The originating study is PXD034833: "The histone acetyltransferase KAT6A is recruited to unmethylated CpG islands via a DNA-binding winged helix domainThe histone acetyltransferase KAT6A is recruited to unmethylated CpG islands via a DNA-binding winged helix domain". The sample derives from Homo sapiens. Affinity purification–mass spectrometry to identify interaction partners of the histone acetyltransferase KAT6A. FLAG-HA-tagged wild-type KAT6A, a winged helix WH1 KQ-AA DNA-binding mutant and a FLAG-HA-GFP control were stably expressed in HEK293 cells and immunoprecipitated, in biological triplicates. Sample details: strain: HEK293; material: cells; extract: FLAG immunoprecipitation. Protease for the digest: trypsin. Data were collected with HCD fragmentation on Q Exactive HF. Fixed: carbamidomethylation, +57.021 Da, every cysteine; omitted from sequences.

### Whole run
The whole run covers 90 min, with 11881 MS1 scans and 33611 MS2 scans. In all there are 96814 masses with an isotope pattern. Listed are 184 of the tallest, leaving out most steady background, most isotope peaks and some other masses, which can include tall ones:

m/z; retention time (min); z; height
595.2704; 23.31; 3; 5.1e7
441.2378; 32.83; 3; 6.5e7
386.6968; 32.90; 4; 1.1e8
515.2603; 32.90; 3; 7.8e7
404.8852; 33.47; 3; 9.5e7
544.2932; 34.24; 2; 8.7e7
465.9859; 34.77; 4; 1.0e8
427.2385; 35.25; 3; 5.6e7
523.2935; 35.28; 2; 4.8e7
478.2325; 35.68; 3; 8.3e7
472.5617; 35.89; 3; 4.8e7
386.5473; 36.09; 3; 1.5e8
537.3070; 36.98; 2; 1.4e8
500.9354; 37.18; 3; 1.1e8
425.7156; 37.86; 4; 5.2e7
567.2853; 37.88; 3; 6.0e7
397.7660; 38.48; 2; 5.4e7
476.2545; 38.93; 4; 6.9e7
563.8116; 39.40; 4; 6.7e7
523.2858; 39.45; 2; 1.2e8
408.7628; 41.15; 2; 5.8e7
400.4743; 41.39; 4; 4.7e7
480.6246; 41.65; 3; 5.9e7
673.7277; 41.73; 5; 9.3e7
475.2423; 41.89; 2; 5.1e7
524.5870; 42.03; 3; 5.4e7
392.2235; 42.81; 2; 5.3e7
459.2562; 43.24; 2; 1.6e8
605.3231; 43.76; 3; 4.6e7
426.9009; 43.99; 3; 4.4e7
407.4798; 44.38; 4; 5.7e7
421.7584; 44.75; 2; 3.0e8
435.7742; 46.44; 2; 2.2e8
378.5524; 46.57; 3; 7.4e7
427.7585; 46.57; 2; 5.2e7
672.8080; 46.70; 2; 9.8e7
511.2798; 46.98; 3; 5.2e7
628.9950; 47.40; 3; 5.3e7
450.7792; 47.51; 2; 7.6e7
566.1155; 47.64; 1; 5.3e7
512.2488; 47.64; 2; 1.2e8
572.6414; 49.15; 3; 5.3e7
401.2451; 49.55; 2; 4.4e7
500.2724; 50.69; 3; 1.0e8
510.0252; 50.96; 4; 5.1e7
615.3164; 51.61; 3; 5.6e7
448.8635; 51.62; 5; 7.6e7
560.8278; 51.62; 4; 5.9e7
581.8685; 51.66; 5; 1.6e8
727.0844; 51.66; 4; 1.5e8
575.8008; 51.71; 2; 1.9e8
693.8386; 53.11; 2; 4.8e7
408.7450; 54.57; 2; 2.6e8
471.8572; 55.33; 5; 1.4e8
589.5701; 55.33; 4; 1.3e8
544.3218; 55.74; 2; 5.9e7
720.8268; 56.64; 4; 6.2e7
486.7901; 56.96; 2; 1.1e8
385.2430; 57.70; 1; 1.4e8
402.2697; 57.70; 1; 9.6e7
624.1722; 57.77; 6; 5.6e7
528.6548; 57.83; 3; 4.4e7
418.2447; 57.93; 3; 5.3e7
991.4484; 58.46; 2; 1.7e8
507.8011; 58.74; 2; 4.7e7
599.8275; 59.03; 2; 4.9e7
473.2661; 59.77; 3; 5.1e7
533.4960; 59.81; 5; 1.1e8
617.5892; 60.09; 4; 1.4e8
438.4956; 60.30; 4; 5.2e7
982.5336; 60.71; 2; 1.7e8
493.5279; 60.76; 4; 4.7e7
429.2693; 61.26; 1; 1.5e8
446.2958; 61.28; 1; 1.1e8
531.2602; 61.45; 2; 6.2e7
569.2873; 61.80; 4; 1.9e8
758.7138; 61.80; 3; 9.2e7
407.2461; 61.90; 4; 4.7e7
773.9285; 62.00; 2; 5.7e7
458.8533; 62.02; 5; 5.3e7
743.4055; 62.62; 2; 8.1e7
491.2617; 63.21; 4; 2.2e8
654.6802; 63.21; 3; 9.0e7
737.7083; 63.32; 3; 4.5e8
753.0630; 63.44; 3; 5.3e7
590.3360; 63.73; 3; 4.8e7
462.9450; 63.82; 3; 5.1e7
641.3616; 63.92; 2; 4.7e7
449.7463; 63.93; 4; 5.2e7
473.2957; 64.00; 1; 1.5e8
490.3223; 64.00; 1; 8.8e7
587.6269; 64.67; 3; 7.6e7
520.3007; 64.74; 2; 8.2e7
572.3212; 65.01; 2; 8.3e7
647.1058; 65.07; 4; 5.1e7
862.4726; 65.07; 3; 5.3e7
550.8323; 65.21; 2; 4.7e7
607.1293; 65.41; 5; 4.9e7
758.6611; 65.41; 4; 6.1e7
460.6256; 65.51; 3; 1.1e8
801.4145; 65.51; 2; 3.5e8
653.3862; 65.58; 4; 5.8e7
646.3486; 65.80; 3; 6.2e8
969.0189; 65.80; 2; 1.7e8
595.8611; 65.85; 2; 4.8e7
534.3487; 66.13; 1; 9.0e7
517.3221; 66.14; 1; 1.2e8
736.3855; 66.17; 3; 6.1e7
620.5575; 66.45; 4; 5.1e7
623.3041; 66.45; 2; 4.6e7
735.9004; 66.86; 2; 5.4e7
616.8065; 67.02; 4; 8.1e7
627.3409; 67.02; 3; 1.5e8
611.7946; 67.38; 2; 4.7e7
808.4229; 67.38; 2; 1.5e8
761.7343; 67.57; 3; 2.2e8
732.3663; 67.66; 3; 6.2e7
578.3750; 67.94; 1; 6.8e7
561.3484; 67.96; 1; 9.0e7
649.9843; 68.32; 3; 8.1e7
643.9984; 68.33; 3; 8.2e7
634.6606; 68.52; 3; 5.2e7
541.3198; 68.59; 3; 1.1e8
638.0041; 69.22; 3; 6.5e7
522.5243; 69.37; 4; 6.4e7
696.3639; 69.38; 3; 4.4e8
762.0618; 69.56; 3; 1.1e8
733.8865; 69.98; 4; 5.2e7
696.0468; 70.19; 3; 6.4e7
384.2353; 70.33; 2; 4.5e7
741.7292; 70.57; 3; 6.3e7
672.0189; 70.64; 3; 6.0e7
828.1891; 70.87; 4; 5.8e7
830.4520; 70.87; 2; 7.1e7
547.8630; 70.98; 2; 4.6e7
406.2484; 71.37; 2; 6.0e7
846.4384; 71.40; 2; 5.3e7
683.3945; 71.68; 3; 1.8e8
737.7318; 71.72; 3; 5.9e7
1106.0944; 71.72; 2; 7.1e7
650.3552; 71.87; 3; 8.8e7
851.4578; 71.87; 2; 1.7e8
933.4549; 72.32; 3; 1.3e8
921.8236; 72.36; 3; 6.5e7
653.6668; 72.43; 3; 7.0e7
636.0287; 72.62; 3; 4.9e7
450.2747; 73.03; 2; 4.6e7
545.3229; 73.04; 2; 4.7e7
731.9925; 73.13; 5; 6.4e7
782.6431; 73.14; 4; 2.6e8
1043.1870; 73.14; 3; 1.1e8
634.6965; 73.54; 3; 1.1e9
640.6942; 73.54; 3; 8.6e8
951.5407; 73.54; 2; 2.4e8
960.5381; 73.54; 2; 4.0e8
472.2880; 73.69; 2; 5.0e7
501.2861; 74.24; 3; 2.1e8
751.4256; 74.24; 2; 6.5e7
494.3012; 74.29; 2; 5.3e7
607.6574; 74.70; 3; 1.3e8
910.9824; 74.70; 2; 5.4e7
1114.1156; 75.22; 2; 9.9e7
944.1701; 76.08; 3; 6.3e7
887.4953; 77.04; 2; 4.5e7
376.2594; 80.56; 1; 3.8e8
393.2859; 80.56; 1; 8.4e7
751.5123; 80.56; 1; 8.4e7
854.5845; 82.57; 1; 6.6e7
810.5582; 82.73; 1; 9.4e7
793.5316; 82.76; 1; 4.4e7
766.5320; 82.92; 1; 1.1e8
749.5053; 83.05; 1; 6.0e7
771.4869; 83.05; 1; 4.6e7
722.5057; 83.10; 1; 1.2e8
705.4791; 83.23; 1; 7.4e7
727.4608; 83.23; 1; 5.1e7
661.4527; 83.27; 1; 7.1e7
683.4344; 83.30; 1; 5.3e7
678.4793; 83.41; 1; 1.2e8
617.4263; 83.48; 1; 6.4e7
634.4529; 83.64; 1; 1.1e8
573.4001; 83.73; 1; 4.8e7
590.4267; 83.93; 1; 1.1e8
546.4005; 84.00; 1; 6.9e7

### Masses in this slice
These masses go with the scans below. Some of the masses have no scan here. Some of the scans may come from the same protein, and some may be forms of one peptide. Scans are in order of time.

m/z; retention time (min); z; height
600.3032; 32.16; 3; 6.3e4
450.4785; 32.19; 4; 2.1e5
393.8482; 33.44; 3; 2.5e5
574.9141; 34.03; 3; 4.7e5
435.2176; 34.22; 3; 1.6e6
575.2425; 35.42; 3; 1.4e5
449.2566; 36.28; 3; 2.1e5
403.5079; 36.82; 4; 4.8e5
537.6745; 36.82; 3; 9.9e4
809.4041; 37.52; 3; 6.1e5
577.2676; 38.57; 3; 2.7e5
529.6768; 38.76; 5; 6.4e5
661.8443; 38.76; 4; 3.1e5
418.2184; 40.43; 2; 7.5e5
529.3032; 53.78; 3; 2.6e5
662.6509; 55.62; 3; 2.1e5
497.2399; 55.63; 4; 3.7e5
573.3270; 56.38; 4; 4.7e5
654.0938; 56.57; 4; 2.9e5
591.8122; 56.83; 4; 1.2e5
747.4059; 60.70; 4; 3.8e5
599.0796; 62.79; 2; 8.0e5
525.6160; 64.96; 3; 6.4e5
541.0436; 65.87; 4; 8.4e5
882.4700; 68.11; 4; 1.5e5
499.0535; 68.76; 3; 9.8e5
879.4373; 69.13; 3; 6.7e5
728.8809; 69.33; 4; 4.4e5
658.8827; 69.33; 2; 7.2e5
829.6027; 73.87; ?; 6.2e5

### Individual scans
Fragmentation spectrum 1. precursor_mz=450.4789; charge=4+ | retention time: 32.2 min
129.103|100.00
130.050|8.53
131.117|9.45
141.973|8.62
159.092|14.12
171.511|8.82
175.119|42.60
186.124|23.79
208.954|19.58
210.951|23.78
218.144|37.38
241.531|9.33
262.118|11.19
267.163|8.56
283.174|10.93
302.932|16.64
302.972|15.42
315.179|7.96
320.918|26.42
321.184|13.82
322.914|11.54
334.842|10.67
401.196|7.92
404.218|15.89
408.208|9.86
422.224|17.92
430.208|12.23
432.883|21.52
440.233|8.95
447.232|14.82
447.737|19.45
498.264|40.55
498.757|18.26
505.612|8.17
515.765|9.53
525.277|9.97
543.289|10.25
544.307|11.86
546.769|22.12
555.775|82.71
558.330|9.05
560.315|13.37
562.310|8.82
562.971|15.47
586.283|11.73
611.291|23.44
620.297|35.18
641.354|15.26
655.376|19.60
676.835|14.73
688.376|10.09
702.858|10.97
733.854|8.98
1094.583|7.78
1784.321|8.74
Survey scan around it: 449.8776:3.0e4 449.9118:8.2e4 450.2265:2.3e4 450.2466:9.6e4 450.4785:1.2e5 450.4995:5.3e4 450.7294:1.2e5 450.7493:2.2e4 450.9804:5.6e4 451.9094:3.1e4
What each peak is:
- y9++, 555.775
- y1, 175.119
- y8++, 498.264
- y10++, 620.297
- b2, 186.124
- y10-H2O++, 611.291
- y9-H2O++, 546.769
- y7++, 447.737
- y6++, 404.218
- b4, 447.232
- y11++, 676.835
- b5, 560.315
- b4-NH3, 430.208
- b5-NH3, 543.289
- y12++, 733.854
- b3-H2O, 315.179
Shortlist:
  GKFNLEDTSHRTTHR: near certain
From: DBF4-type zinc finger-containing protein 2 (ZDBF2, Q9HCK1)

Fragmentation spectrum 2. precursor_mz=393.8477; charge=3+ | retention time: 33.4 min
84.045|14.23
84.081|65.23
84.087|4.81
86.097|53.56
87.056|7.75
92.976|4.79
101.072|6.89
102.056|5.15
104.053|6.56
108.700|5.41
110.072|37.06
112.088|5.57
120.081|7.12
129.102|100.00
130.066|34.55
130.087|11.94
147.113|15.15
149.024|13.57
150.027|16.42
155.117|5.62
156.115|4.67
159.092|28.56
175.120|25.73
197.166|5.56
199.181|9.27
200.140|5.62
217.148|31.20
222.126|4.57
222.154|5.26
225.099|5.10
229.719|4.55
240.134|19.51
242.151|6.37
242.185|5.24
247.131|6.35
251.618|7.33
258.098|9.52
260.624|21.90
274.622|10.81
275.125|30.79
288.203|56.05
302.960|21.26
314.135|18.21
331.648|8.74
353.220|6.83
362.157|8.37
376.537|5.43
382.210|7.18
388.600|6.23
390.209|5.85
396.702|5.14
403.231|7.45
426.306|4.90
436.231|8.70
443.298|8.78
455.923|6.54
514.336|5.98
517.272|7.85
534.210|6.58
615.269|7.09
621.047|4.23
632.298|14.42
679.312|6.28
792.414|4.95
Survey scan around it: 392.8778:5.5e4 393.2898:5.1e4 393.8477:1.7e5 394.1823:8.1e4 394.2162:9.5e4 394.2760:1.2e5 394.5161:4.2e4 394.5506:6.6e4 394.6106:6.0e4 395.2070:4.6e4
What each peak is:
- y2, 288.203
- imm(L/I), 86.097
- imm(H), 110.072
- b2, 275.125
- imm(W), 159.092
- y1, 175.120
- y5, 632.298
- b4++, 274.622
- b3, 362.157
- y4, 517.272
- imm(N), 87.056
- y3, 403.231
- y5-NH3, 615.269
- a2, 247.131
- imm(R-NH3), 112.088
Shortlist:
  HHSWDNDIR: near certain
From: DBF4-type zinc finger-containing protein 2 (ZDBF2, Q9HCK1)

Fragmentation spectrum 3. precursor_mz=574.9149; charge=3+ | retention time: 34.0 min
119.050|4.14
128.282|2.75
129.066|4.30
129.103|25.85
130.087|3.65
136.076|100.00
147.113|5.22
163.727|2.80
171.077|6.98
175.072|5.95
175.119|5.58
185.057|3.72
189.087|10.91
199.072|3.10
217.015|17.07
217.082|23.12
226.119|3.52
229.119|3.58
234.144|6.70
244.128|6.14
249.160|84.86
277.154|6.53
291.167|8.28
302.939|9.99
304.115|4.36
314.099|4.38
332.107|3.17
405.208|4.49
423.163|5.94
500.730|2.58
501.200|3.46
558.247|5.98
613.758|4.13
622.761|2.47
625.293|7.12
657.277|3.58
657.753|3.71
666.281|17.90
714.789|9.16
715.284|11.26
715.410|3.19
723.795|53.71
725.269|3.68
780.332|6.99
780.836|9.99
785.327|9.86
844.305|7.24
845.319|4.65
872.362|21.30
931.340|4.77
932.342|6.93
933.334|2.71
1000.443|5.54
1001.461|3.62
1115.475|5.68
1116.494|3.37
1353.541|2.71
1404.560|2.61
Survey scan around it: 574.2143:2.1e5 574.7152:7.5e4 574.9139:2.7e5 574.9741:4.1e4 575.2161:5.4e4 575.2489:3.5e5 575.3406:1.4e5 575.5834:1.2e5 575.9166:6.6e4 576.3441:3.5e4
What each peak is:
- imm(Y), 136.076
- a2, 249.160
- y13++, 723.795
- y1-H2O, 129.103
- int(SE), 217.082
- y8, 872.362
- y12++, 666.281
- y13-NH3++, 715.284
- int(SE-CO), 189.087
- y14++ iso1, 780.836
- y7, 785.327
- y13-H2O++, 714.789
- y3, 291.167
- y6, 625.293
- y14++, 780.332
- y2, 234.144
- b2, 277.154
- int(DK), 244.128
- y10++, 558.247
- y10, 1115.475
- y9, 1000.443
- y1, 147.113
- y4, 405.208
- int(DSE-H2O), 314.099
- y11-H2O++, 613.758
- y1-NH3, 130.087
- int(ID), 229.119
- y12-H2O++, 657.277
- int(DSE), 332.107
- int(SE-H2O), 199.072
- y9++, 500.730
- y11++, 622.761
Shortlist:
  YIDSEDKSCGYNGSK: near certain
From: DBF4-type zinc finger-containing protein 2 (ZDBF2, Q9HCK1)

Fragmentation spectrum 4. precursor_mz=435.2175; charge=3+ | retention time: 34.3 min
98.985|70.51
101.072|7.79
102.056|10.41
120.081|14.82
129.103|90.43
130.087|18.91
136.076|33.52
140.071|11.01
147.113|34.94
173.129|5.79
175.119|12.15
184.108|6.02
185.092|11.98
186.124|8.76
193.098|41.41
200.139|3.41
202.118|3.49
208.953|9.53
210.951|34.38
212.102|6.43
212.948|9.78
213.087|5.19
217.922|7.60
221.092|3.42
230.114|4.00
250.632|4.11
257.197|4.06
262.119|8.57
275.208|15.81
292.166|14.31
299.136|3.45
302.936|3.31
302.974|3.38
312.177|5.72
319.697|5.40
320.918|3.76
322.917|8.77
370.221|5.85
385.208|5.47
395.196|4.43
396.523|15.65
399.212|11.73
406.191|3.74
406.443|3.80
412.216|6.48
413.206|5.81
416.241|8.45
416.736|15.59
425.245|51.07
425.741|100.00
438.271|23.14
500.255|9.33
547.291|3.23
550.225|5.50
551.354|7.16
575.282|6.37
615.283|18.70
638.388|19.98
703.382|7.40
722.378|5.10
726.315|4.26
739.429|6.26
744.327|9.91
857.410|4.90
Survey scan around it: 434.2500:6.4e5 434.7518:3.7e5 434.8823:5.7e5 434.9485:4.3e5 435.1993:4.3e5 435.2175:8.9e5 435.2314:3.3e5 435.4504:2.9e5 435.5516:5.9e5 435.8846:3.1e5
Relative to scan 1, the neutral mass is about 495.26 Da lighter. Shared peaks include that scan's b2 and y1. Shifted by that mass, divided by the ion's charge: that scan's y8++ to 250.632 (y4++ here).
What each peak is:
- y5, 615.283
- imm(F), 120.081
- y1, 175.119
- y3, 399.212
- imm(E), 102.056
- y6, 744.327
- y4, 500.255
- b2, 186.124
- y2, 312.177
- y7, 857.410
- y6-H2O, 726.315
- y4++, 250.632
Shortlist:
  GKFNLEDTSHR: very likely
From: DBF4-type zinc finger-containing protein 2 (ZDBF2, Q9HCK1)

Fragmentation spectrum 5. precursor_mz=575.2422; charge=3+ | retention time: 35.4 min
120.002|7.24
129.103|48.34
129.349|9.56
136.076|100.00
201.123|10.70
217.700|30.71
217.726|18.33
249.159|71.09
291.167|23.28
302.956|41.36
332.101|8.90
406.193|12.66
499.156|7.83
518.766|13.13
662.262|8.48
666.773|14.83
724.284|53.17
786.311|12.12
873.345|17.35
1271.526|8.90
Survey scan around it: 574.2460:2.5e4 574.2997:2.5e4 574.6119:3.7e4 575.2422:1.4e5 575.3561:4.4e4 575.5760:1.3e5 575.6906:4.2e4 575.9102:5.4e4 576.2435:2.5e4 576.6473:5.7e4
Relative to scan 3, the neutral mass is about 0.98 Da heavier. Shared peaks include scan 3's y3. Moved by the same mass, divided by the ion's charge: that scan's y4 to 406.193, y7 to 786.311, y8 to 873.345, y12++ to 666.773, y13++ to 724.284.
What each peak is:
- imm(Y), 136.076
- a2, 249.159
- y13++, 724.284
- y1-H2O, 129.103
- y3, 291.167
- y8, 873.345
- y12++, 666.773
- y4, 406.193
- y7, 786.311
Shortlist:
  YIDSEDKSCGYN(deam)GSK: very likely
From: DBF4-type zinc finger-containing protein 2 (ZDBF2, Q9HCK1)

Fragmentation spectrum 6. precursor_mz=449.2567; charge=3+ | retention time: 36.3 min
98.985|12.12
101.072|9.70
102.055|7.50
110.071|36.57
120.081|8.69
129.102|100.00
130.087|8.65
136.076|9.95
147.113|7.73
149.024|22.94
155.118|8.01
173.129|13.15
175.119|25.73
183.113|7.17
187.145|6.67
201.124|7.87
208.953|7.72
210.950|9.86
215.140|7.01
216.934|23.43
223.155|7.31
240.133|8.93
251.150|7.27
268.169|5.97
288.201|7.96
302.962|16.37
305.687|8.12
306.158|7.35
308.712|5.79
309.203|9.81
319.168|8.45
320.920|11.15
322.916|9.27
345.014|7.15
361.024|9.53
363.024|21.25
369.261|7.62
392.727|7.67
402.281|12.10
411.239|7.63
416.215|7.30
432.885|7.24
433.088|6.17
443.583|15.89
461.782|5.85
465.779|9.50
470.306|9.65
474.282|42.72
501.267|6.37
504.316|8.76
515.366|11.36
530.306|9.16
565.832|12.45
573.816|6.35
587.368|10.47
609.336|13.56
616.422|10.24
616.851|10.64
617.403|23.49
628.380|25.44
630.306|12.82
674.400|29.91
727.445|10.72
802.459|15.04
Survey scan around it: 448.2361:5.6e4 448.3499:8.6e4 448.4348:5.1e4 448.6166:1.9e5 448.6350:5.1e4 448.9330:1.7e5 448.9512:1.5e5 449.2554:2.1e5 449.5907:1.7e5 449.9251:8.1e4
What each peak is:
- y3, 474.282
- y5, 674.400
- y1, 175.119
- precursor-NH3+++, 443.583
- y6, 802.459
- y10++, 609.336
- y4, 587.368
- imm(Q), 101.072
- y7++, 465.779
- y8++, 530.306
- y2, 288.201
- y6-H2O++, 392.727
- imm(E), 102.055
- b4, 416.215
- b2-NH3, 183.113
- y9++, 573.816
Shortlist:
  KASEKQSIWIR: near certain
From: DBF4-type zinc finger-containing protein 2 (ZDBF2, Q9HCK1)
Apparently also in the isolation window: RLVTTGVLKQTK (3+), giving y1 147.113, b3 369.261, b4 470.306, y4 504.316, y5 617.403, b6 628.380, b7 727.445

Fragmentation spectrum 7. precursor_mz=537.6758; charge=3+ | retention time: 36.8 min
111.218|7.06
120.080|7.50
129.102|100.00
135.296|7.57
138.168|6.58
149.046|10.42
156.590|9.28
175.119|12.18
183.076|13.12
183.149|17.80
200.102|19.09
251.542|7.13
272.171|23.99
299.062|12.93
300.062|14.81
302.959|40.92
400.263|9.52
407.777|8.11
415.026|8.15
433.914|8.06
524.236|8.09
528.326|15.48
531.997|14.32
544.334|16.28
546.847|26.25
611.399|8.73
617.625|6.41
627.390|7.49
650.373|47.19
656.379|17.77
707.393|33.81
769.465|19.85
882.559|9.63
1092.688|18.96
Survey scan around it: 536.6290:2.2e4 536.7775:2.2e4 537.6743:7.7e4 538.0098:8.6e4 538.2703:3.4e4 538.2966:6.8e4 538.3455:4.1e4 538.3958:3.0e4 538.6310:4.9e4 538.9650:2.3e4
What each peak is:
- y9++, 546.847
- y2, 272.171
- y6, 769.465
- y9, 1092.688
- y5, 656.379
- y4, 528.326
- precursor-NH3+++, 531.997
- y1, 175.119
- y7, 882.559
- y3, 400.263
Shortlist:
  KVYKPIILQQKPR: near certain
From: DBF4-type zinc finger-containing protein 2 (ZDBF2, Q9HCK1)

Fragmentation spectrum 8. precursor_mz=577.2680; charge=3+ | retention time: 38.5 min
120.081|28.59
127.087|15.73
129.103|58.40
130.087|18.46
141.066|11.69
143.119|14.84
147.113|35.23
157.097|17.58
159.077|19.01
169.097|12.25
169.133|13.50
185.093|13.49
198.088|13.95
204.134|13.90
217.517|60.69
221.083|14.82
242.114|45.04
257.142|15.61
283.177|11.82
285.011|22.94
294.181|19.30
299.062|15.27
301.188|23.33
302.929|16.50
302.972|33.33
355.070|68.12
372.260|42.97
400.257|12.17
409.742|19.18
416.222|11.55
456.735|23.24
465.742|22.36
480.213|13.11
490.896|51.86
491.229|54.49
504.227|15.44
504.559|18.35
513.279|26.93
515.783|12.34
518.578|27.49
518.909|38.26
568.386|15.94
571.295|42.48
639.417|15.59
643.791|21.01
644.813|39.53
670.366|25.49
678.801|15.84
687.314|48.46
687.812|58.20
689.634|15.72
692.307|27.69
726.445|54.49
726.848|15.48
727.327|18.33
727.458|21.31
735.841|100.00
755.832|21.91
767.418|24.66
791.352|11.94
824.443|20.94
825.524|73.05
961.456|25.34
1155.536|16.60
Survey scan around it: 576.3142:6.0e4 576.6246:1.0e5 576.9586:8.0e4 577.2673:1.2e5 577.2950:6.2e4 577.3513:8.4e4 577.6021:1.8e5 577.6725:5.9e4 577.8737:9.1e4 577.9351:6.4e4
What each peak is:
- y12++, 735.841
- y1-H2O, 129.103
- y11++ iso1, 687.812
- y12+++ iso1, 491.229
- y12+++, 490.896
- y11++, 687.314
- b3-H2O, 242.114
- y1, 147.113
- imm(F), 120.081
- y10++, 643.791
- y2, 294.181
- b2, 159.077
- y1-NH3, 130.087
- y12-NH3++, 727.327
- y9, 1155.536
- y11-NH3++, 678.801
- b2-H2O, 141.066
Shortlist:
  ASTPSMTNQCKETFK: near certain
From: DBF4-type zinc finger-containing protein 2 (ZDBF2, Q9HCK1)

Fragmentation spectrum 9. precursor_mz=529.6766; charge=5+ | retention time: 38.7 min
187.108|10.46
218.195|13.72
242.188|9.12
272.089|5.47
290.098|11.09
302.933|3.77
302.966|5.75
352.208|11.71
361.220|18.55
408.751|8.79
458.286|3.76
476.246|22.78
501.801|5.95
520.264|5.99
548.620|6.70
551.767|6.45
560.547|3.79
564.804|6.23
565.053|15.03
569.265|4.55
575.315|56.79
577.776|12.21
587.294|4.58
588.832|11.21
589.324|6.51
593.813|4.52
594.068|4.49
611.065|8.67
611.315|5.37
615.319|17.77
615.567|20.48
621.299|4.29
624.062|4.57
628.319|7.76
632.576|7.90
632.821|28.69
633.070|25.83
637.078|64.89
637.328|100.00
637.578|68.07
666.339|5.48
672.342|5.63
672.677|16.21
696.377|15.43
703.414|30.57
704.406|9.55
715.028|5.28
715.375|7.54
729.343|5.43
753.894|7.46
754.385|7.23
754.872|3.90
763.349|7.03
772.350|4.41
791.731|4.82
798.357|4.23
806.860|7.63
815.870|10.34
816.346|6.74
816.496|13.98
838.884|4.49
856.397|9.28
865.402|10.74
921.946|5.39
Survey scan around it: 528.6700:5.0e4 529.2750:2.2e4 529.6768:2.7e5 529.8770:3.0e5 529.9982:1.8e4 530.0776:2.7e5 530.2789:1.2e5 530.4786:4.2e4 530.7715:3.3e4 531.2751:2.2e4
What each peak is:
- y5, 575.315
- y6, 703.414
- y4, 476.246
- y3, 361.220
- y13++, 696.377
- y7, 816.496
- y6++, 352.208
- y11++, 588.832
- int(SSD), 290.098
- b16++, 865.402
- b2, 187.108
- b16-H2O++, 856.397
- y7++, 408.751
- y14++, 753.894
- y15+++, 548.620
- y9++, 501.801
- y18+++, 672.342
- int(SSD-H2O), 272.089
- y8++, 458.286
Shortlist:
  VSSDLKEKNHDSQSSSVLKVDSVR: near certain
From: DBF4-type zinc finger-containing protein 2 (ZDBF2, Q9HCK1)

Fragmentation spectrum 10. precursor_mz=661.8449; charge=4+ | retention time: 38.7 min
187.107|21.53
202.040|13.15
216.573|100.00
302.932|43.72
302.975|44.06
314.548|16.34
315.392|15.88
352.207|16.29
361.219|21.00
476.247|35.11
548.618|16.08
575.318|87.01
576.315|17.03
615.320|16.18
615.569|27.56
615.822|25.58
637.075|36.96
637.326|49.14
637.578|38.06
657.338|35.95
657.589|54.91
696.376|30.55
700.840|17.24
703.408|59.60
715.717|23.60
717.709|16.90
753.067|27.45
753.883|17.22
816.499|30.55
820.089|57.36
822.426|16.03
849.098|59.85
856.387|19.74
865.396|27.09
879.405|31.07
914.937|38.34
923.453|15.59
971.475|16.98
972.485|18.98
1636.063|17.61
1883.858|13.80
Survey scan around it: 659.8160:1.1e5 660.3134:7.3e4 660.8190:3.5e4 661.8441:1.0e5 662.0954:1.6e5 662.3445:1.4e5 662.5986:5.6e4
The same neutral mass as scan 9, at another charge and at about the same time. Recurring here: scan 9's y4, y5, y6, y6++, y7, y13++, y14++ and y15+++.
What each peak is:
- y5, 575.318
- y23+++, 849.098
- y6, 703.408
- y22+++, 820.089
- precursor-NH3++++, 657.589
- y23++++ iso1, 637.326
- b17++, 914.937
- y23++++ iso2, 637.578
- y23++++, 637.075
- precursor-H2O++++, 657.338
- y4, 476.247
- y13++, 696.376
- y7, 816.499
- y22++++ iso1, 615.569
- b16++, 865.396
- y22++++ iso2, 615.822
- b2, 187.107
- y3, 361.219
- b16-H2O++, 856.387
- y14++, 753.883
- b18++, 971.475
- y6++, 352.207
- y22++++, 615.320
- y15+++, 548.618
- y15++, 822.426
Shortlist:
  VSSDLKEKNHDSQSSSVLKVDSVR: very likely
From: DBF4-type zinc finger-containing protein 2 (ZDBF2, Q9HCK1)

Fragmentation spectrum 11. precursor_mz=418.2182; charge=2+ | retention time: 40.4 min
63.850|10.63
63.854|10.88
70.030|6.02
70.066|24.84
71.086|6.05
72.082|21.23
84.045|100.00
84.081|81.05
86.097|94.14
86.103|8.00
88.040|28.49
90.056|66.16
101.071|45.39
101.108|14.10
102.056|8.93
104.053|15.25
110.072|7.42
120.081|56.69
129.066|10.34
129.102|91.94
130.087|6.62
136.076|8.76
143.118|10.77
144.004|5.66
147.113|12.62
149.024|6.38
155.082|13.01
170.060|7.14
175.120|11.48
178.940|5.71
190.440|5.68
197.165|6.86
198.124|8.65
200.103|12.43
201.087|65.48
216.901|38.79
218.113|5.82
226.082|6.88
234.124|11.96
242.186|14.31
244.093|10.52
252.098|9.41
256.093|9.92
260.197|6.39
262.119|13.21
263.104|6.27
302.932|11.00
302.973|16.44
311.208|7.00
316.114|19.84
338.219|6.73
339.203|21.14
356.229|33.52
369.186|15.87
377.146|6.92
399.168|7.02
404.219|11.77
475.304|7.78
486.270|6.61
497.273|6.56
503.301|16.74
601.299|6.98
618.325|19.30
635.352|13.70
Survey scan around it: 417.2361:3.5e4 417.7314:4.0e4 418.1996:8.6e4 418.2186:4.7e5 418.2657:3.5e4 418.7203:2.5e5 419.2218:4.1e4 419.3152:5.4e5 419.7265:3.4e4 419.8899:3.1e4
What each peak is:
- imm(Q-NH3), 84.045
- imm(L/I), 86.097
- imm(K-NH3), 84.081
- y1, 90.056
- y2-NH3, 201.087
- imm(F), 120.081
- imm(Q), 101.071
- b3, 356.229
- imm(D), 88.040
- b3-NH3, 339.203
- y3-NH3, 316.114
- b5, 618.325
- b4, 503.301
- b2, 242.186
- a1, 101.108
- y2-H2O, 200.103
- a4, 475.304
- b5-NH3, 601.299
- int(NFD), 377.146
- b3-H2O, 338.219
- b4-NH3, 486.270
- y2, 218.113
Shortlist:
  KLNFDQA: near certain
From: BPTF-associated chromatin complex component 1 (BACC1, Q8IXM2)

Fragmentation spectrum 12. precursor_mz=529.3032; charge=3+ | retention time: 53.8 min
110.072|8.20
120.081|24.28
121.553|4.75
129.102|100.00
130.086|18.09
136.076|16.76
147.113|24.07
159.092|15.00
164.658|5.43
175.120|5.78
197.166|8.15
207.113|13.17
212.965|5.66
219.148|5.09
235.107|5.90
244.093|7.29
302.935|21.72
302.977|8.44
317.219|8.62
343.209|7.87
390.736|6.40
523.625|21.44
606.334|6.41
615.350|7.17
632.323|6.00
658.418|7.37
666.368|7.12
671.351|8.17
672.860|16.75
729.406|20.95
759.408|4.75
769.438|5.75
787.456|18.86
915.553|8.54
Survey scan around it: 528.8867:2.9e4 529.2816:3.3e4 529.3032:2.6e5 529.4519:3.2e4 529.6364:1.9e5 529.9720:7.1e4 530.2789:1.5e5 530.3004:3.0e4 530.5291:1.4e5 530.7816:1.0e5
What each peak is:
- y1-H2O, 129.102
- y1, 147.113
- precursor-NH3+++, 523.625
- y12++, 729.406
- y7, 787.456
- y1-NH3, 130.086
- y11++, 672.860
- imm(W), 159.092
- y3, 317.219
- y8, 915.553
- b5, 671.351
- y6, 658.418
- int(DQ), 244.093
- y10++, 615.350
Shortlist:
  KIDQWKEEVIGLK: near certain
From: DBF4-type zinc finger-containing protein 2 (ZDBF2, Q9HCK1)

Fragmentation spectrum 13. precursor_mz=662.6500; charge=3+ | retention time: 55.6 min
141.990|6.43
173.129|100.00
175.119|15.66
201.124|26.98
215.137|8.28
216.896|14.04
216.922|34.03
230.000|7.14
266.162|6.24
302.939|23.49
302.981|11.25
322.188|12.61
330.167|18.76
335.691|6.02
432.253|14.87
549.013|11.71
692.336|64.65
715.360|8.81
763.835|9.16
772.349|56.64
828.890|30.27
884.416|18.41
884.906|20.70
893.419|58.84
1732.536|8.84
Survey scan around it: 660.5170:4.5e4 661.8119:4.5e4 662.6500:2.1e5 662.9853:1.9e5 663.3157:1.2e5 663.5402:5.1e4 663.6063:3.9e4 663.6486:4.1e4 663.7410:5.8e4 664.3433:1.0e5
What each peak is:
- a2, 173.129
- y11++, 692.336
- y14++, 893.419
- y12++, 772.349
- y13++, 828.890
- b2, 201.124
- y14-NH3++, 884.906
- b3, 330.167
- y14-H2O++, 884.416
- y1, 175.119
- y3, 432.253
- y12-NH3++, 763.835
Shortlist:
  TVEICPFSFDSRDKER: very likely
From: Targeting protein for Xklp2 (TPX2, Q9ULW0)

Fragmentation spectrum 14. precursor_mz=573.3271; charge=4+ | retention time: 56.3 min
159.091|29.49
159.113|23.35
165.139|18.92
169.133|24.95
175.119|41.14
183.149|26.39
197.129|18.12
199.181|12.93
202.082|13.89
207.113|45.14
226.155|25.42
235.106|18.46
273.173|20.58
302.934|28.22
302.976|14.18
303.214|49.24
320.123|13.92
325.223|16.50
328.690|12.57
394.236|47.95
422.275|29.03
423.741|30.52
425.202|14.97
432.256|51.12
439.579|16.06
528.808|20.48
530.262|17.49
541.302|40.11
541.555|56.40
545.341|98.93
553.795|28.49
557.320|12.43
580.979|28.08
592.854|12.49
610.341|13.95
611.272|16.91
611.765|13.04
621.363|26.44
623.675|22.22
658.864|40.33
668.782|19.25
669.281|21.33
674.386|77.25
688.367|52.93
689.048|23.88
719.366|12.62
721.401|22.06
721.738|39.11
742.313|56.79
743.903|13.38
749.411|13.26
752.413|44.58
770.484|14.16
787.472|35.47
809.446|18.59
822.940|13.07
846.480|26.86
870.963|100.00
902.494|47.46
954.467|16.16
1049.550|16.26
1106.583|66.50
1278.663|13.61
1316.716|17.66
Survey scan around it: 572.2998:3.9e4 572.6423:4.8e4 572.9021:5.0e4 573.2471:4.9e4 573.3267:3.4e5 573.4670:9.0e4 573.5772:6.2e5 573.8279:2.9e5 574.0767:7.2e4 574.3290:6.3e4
What each peak is:
- y15++, 870.963
- y4, 545.341
- y5, 674.386
- y9, 1106.583
- y19++++ iso1, 541.555
- y3, 432.256
- y2, 303.214
- y6++, 394.236
- y7, 902.494
- b14++, 752.413
- y1, 175.119
- y11++, 658.864
- y19++++, 541.302
- y19+++ iso1, 721.738
- y6, 787.472
- b4, 422.275
- y9++, 553.795
- y15+++, 580.979
- b12++, 621.363
- b2, 226.155
- int(PV-CO), 169.133
- y18+++, 689.048
- y16+++, 623.675
- y19+++, 721.401
- y4++, 273.173
- int(PV), 197.129
- y11, 1316.716
- int(PIGFD), 530.262
- int(PVK), 325.223
- y8, 1049.550
- y11+++, 439.579
- int(PPTE), 425.202
- y10++, 610.341
- int(GFD), 320.123
- b14-NH3++, 743.903
- y5-H2O++, 328.690
- b11++, 592.854
Shortlist:
  KPPVKPPTEPIGFDLEIEKR: near certain
From: Targeting protein for Xklp2 (TPX2, Q9ULW0)

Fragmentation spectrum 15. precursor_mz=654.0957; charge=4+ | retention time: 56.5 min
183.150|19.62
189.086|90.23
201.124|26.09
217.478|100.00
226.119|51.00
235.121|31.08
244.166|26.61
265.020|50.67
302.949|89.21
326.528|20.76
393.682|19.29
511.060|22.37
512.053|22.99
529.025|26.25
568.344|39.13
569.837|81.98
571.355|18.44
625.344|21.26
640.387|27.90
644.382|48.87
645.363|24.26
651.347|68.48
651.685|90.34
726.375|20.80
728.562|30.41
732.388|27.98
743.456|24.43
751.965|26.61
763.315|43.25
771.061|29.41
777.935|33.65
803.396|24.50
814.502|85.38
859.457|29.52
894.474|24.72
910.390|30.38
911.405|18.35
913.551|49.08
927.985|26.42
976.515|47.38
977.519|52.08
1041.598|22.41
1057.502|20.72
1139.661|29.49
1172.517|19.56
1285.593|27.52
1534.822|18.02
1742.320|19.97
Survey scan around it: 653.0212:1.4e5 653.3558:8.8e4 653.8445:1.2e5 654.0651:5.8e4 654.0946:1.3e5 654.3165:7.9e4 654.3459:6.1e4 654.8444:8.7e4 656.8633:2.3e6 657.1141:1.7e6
What each peak is:
- y17+++ iso1, 651.685
- b2, 189.086
- y7, 814.502
- y10++, 569.837
- y17+++, 651.347
- y8, 913.551
- y5, 644.382
- y17++, 976.515
- y14++, 777.935
- y15++, 859.457
- y20+++, 732.388
- y16++, 927.985
- y6, 743.456
- y9, 1041.598
- y11-H2O++, 625.344
- b10, 1057.502
Shortlist:
  TSLDSGVPHYSVTEPQVAVNKINR as its M+2 isotope: near certain
From: DBF4-type zinc finger-containing protein 2 (ZDBF2, Q9HCK1)

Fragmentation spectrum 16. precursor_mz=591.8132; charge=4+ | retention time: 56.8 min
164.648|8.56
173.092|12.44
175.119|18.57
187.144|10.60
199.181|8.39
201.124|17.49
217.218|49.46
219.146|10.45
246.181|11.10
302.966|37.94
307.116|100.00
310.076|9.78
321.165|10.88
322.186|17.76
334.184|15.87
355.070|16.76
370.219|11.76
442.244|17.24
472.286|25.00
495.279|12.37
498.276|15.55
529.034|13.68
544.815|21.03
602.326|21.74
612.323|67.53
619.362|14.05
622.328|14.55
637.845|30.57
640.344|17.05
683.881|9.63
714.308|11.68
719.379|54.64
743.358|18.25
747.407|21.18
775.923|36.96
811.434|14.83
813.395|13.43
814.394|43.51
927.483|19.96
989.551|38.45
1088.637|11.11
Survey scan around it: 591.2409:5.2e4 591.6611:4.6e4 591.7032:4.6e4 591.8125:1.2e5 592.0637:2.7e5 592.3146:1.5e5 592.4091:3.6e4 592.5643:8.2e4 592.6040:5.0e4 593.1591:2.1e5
What each peak is:
- b5, 612.323
- y13++, 719.379
- b7, 814.394
- y9, 989.551
- y14++, 775.923
- y12++, 637.845
- y4, 472.286
- y11++, 602.326
- y6, 747.407
- y10++, 544.815
- b8, 927.483
- y1, 175.119
- b6, 743.358
- int(VT), 201.124
- b4, 498.276
- y15++, 811.434
- y5, 619.362
- y9++, 495.279
- b3, 370.219
- y10, 1088.637
Shortlist:
  NRVQNMALYADVGGKQFPVTR: near certain
From: Translocon-associated protein subunit delta (SSR4, P51571)

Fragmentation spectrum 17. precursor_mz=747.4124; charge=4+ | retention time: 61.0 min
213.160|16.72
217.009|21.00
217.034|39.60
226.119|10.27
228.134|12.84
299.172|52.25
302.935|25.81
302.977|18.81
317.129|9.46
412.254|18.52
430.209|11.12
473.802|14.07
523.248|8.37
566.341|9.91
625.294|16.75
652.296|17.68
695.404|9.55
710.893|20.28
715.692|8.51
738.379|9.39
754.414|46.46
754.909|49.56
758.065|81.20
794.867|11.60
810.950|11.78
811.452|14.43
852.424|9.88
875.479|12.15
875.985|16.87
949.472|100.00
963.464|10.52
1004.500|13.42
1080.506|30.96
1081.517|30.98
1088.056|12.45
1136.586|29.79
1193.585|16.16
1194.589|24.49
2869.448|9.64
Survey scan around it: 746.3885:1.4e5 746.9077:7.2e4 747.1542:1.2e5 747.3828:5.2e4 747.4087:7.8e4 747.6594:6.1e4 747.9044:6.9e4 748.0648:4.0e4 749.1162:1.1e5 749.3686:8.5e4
What each peak is:
- y22+++, 758.065
- y14++ iso1, 754.909
- y14++, 754.414
- y22++, 1136.586
- y13++, 710.893
- y16++ iso1, 875.985
- b2, 213.160
- y15++ iso1, 811.452
- y8++, 473.802
- y21++, 1088.056
- y16++, 875.479
- y15++, 810.950
- int(PAG), 226.119
- y10++, 566.341
- b7-H2O, 695.404
- int(MAN), 317.129
- int(PPAGAE), 523.248
Shortlist:
  VLLNSSVPPAGAEELSSAMANPPPKRPVR as its M+2 isotope: very likely
From: DBF4-type zinc finger-containing protein 2 (ZDBF2, Q9HCK1)

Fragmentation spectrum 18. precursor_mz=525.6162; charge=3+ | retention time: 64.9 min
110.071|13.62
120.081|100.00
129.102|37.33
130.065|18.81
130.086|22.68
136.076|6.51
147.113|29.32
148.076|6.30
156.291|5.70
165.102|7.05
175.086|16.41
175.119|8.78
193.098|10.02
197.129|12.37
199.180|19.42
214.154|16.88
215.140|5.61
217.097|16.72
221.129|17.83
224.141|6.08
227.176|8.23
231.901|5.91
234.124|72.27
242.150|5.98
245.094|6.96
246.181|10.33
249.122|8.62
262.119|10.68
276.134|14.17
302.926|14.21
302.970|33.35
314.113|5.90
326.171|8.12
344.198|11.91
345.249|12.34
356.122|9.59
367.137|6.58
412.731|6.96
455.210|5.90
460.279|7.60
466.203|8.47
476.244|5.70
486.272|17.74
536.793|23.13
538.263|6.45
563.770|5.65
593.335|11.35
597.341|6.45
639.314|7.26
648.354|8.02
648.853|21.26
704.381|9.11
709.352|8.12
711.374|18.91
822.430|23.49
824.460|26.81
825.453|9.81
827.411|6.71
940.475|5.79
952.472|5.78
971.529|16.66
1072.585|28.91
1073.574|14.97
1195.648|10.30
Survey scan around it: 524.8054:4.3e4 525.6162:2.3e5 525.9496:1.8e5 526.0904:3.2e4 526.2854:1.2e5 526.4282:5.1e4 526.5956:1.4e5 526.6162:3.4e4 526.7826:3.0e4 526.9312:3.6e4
What each peak is:
- imm(F), 120.081
- a2, 234.124
- y1-H2O, 129.102
- y1, 147.113
- y9, 1072.585
- y7, 824.460
- y9++, 536.793
- y1-NH3, 130.086
- y11-NH3++, 648.853
- y6, 711.374
- int(TF-CO), 221.129
- y8++, 486.272
- int(QL-CO), 214.154
- y8, 971.529
- int(FQ), 276.134
- imm(H), 110.071
- int(LT-H2O), 197.129
- y3, 345.249
- y10++, 593.335
- b2, 262.119
- y2, 246.181
- int(TF), 249.122
- int(NHDV), 466.203
- y11-H2O++, 648.354
- y4, 460.279
- b2-NH3, 245.094
- y7++, 412.731
- int(NHD), 367.137
- y5, 597.341
- int(QL), 242.150
- int(LT), 215.140
Shortlist:
  NFQLTFLNHDVVK: near certain
From: DBF4-type zinc finger-containing protein 2 (ZDBF2, Q9HCK1)

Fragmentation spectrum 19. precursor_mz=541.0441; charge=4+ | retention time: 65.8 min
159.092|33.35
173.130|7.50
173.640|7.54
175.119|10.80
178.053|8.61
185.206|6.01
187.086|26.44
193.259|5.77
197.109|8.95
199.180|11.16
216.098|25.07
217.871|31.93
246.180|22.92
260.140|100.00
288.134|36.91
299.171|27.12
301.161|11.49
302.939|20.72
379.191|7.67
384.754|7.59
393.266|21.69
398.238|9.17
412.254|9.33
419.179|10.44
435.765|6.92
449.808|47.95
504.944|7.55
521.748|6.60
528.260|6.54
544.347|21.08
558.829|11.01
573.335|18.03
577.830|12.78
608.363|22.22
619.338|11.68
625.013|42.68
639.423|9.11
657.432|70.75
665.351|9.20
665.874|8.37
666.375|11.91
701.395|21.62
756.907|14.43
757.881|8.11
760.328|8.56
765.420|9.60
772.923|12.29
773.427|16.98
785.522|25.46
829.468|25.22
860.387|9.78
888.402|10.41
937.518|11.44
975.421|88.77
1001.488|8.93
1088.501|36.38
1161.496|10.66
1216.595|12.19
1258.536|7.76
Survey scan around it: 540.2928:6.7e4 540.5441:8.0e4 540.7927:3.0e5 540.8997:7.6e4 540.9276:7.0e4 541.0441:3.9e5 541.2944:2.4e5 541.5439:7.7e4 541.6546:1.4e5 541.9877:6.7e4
What each peak is:
- a2, 260.140
- y6, 657.432
- y8++, 449.808
- y16+++, 625.013
- b2, 288.134
- imm(W), 159.092
- int(INA), 299.171
- y7, 785.522
- y14++, 829.468
- int(SQ), 216.098
- y2, 246.180
- y7++, 393.266
- y5, 544.347
- y13++ iso1, 773.427
- y13++, 772.923
- int(INAL), 412.254
- int(NALV), 398.238
- y7-NH3++, 384.754
Shortlist:
  TWSQIMREDDIKINALVK as its M+1 isotope: very likely
From: DBF4-type zinc finger-containing protein 2 (ZDBF2, Q9HCK1)

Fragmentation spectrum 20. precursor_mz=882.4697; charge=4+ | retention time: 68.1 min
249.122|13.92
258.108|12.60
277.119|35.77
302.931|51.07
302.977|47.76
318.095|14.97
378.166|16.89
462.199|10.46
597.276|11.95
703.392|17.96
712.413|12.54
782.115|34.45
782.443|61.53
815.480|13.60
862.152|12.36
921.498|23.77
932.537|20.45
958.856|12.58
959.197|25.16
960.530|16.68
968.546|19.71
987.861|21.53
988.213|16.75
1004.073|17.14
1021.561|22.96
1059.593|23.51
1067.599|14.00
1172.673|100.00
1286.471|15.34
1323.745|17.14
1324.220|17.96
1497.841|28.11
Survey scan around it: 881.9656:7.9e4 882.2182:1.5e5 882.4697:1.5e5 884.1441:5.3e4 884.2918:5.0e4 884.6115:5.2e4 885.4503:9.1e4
What each peak is:
- y9, 1172.673
- y20+++ iso1, 782.443
- y20+++, 782.115
- y12, 1497.841
- y8, 1059.593
- y15++, 932.537
- y5, 703.392
- int(FET), 378.166
- y7, 960.530
- int(DSD), 318.095
- y18++, 1067.599
Shortlist:
  SVFETSLDSDVPLQAATHKPEVIVKETWLQR as its M+3 isotope: very likely
From: DBF4-type zinc finger-containing protein 2 (ZDBF2, Q9HCK1)

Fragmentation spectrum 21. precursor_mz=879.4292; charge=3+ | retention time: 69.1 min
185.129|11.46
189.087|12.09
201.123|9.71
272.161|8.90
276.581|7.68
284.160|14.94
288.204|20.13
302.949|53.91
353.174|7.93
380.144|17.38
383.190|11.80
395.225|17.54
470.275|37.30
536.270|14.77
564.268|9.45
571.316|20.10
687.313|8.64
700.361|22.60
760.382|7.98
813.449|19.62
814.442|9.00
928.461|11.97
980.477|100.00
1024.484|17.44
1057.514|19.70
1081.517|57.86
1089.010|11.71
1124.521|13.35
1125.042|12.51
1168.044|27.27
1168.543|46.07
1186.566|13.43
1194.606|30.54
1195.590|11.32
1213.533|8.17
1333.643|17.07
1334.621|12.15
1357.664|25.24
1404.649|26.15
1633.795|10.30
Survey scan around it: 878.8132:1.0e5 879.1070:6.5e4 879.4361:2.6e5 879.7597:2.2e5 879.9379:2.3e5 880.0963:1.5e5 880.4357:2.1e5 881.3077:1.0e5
What each peak is:
- y10-H2O, 1168.543
- y4, 470.275
- y21++, 1168.044
- y12, 1404.649
- y6, 700.361
- y5, 571.316
- y9, 1057.514
- y7, 813.449
- y18++, 1024.484
- y11, 1333.643
- b3-H2O, 284.160
- y10, 1186.566
- y20++, 1124.521
- b2, 189.087
- y8, 928.461
- y19++, 1089.010
- y14, 1633.795
- int(SL), 201.123
- int(LSA), 272.161
Shortlist:
  TSLSAEDAEVTKAFEEDIETPPTR: very likely
From: Chromodomain-helicase-DNA-binding protein 7 (CHD7, Q9P2D1)

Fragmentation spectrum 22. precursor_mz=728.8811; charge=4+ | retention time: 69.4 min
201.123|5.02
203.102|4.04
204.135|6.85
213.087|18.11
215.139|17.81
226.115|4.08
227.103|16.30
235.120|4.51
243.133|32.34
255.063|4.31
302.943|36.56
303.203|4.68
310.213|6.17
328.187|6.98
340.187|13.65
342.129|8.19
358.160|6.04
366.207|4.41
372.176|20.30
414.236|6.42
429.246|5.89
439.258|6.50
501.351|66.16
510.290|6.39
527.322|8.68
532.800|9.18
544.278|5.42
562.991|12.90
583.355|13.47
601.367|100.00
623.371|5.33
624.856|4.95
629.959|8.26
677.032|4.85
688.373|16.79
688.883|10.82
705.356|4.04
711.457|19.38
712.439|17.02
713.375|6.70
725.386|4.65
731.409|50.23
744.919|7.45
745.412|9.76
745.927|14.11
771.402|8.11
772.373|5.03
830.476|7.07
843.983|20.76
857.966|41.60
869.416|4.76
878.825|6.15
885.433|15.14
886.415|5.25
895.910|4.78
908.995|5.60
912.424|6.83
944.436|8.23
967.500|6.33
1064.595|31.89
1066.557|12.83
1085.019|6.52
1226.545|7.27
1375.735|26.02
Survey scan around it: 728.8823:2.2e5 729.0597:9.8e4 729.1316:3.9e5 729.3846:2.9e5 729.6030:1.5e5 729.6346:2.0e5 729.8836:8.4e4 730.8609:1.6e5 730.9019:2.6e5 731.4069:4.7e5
What each peak is:
- y7, 731.409
- y10, 1064.595
- y16++, 843.983
- b8, 885.433
- y14++, 745.927
- y16+++, 562.991
- y10++, 532.800
- b5, 527.322
- int(PDE), 342.129
- b7, 771.402
- b11, 1226.545
- y8, 830.476
- int(DVI), 328.187
- y2, 204.135
- int(EPVL), 439.258
- b4, 414.236
- b5-NH3, 510.290
- int(PVL), 310.213
- int(IED), 358.160
- y12++, 624.856
- y3, 303.203
- y7++, 366.207
Shortlist:
  AKDVIEDNPDEPVLEALPHVPPSFVGK: very likely
From: DBF4-type zinc finger-containing protein 2 (ZDBF2, Q9HCK1)

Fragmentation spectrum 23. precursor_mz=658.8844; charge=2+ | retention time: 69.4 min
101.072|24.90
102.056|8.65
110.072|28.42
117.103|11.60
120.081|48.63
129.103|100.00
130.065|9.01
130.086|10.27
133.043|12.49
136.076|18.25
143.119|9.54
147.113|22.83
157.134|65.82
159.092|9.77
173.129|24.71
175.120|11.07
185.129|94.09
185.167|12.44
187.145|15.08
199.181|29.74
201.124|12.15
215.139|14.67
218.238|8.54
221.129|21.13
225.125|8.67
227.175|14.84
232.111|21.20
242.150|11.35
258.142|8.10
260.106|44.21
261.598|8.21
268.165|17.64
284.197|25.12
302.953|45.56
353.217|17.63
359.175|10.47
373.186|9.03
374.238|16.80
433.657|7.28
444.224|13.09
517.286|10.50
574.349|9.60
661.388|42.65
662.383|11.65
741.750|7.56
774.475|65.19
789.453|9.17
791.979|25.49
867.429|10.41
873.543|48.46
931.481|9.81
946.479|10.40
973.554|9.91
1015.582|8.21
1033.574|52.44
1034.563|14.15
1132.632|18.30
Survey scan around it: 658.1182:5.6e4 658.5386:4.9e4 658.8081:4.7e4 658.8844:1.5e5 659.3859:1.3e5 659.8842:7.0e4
What each peak is:
- y1-H2O, 129.103
- b2, 185.129
- a2, 157.134
- y7, 774.475
- y9, 1033.574
- y8, 873.543
- y6, 661.388
- b3, 284.197
- y1, 147.113
- y10, 1132.632
- y3, 374.238
- b4, 444.224
- imm(C(cam)), 133.043
- y9++, 517.286
- int(VCV), 359.175
- y1-NH3, 130.086
- y5, 574.349
Shortlist:
  ALVCVLSSLNIK: near certain
From: DBF4-type zinc finger-containing protein 2 (ZDBF2, Q9HCK1)

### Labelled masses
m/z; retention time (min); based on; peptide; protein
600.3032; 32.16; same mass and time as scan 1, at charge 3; GKFNLEDTSHRTTHR; ZDBF2
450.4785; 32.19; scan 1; GKFNLEDTSHRTTHR; ZDBF2
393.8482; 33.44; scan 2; HHSWDNDIR; ZDBF2
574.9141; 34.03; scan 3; YIDSEDKSCGYNGSK; ZDBF2
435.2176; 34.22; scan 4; GKFNLEDTSHR; ZDBF2
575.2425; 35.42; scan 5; YIDSEDKSCGYN(deam)GSK; ZDBF2
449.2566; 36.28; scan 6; KASEKQSIWIR; ZDBF2
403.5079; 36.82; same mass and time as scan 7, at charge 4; KVYKPIILQQKPR; ZDBF2
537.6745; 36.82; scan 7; KVYKPIILQQKPR; ZDBF2
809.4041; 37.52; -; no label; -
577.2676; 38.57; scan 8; ASTPSMTNQCKETFK; ZDBF2
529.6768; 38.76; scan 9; VSSDLKEKNHDSQSSSVLKVDSVR; ZDBF2
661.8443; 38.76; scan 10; VSSDLKEKNHDSQSSSVLKVDSVR; ZDBF2
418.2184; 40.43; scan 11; KLNFDQA; BACC1
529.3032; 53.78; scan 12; KIDQWKEEVIGLK; ZDBF2
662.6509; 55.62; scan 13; TVEICPFSFDSRDKER; TPX2
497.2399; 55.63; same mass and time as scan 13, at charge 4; TVEICPFSFDSRDKER; TPX2
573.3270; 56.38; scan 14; KPPVKPPTEPIGFDLEIEKR; TPX2
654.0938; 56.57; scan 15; TSLDSGVPHYSVTEPQVAVNKINR as its M+2 isotope; ZDBF2
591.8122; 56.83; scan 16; NRVQNMALYADVGGKQFPVTR; SSR4
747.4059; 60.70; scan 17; VLLNSSVPPAGAEELSSAMANPPPKRPVR as its M+2 isotope; ZDBF2
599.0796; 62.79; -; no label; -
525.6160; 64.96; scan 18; NFQLTFLNHDVVK; ZDBF2
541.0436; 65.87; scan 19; TWSQIMREDDIKINALVK as its M+1 isotope; ZDBF2
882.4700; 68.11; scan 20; SVFETSLDSDVPLQAATHKPEVIVKETWLQR as its M+3 isotope; ZDBF2
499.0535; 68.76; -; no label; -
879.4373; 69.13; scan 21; TSLSAEDAEVTKAFEEDIETPPTR; CHD7
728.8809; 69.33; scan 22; AKDVIEDNPDEPVLEALPHVPPSFVGK; ZDBF2
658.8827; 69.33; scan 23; ALVCVLSSLNIK; ZDBF2
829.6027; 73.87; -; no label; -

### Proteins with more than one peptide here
- Scans 1, 2, 3, 4, 5, 6, 7, 8, 9, 10, 12, 15, 17, 18, 19, 20, 22 and 23: 16 peptides of DBF4-type zinc finger-containing protein 2 (ZDBF2, Q9HCK1). These scans cover residues 952-982, 1000-1023, 1093-1105, 1588-1602, 1650-1679, 1776-1799, 1804-1848, 2007-2018, 2032-2040, 2145-2157, 2193-2216 and 2268-2296 of its 2354 residues.
- Scans 13 and 14: 2 peptides of Targeting protein for Xklp2 (TPX2, Q9ULW0). These scans cover residues 421-440 and 532-547 of its 747 residues.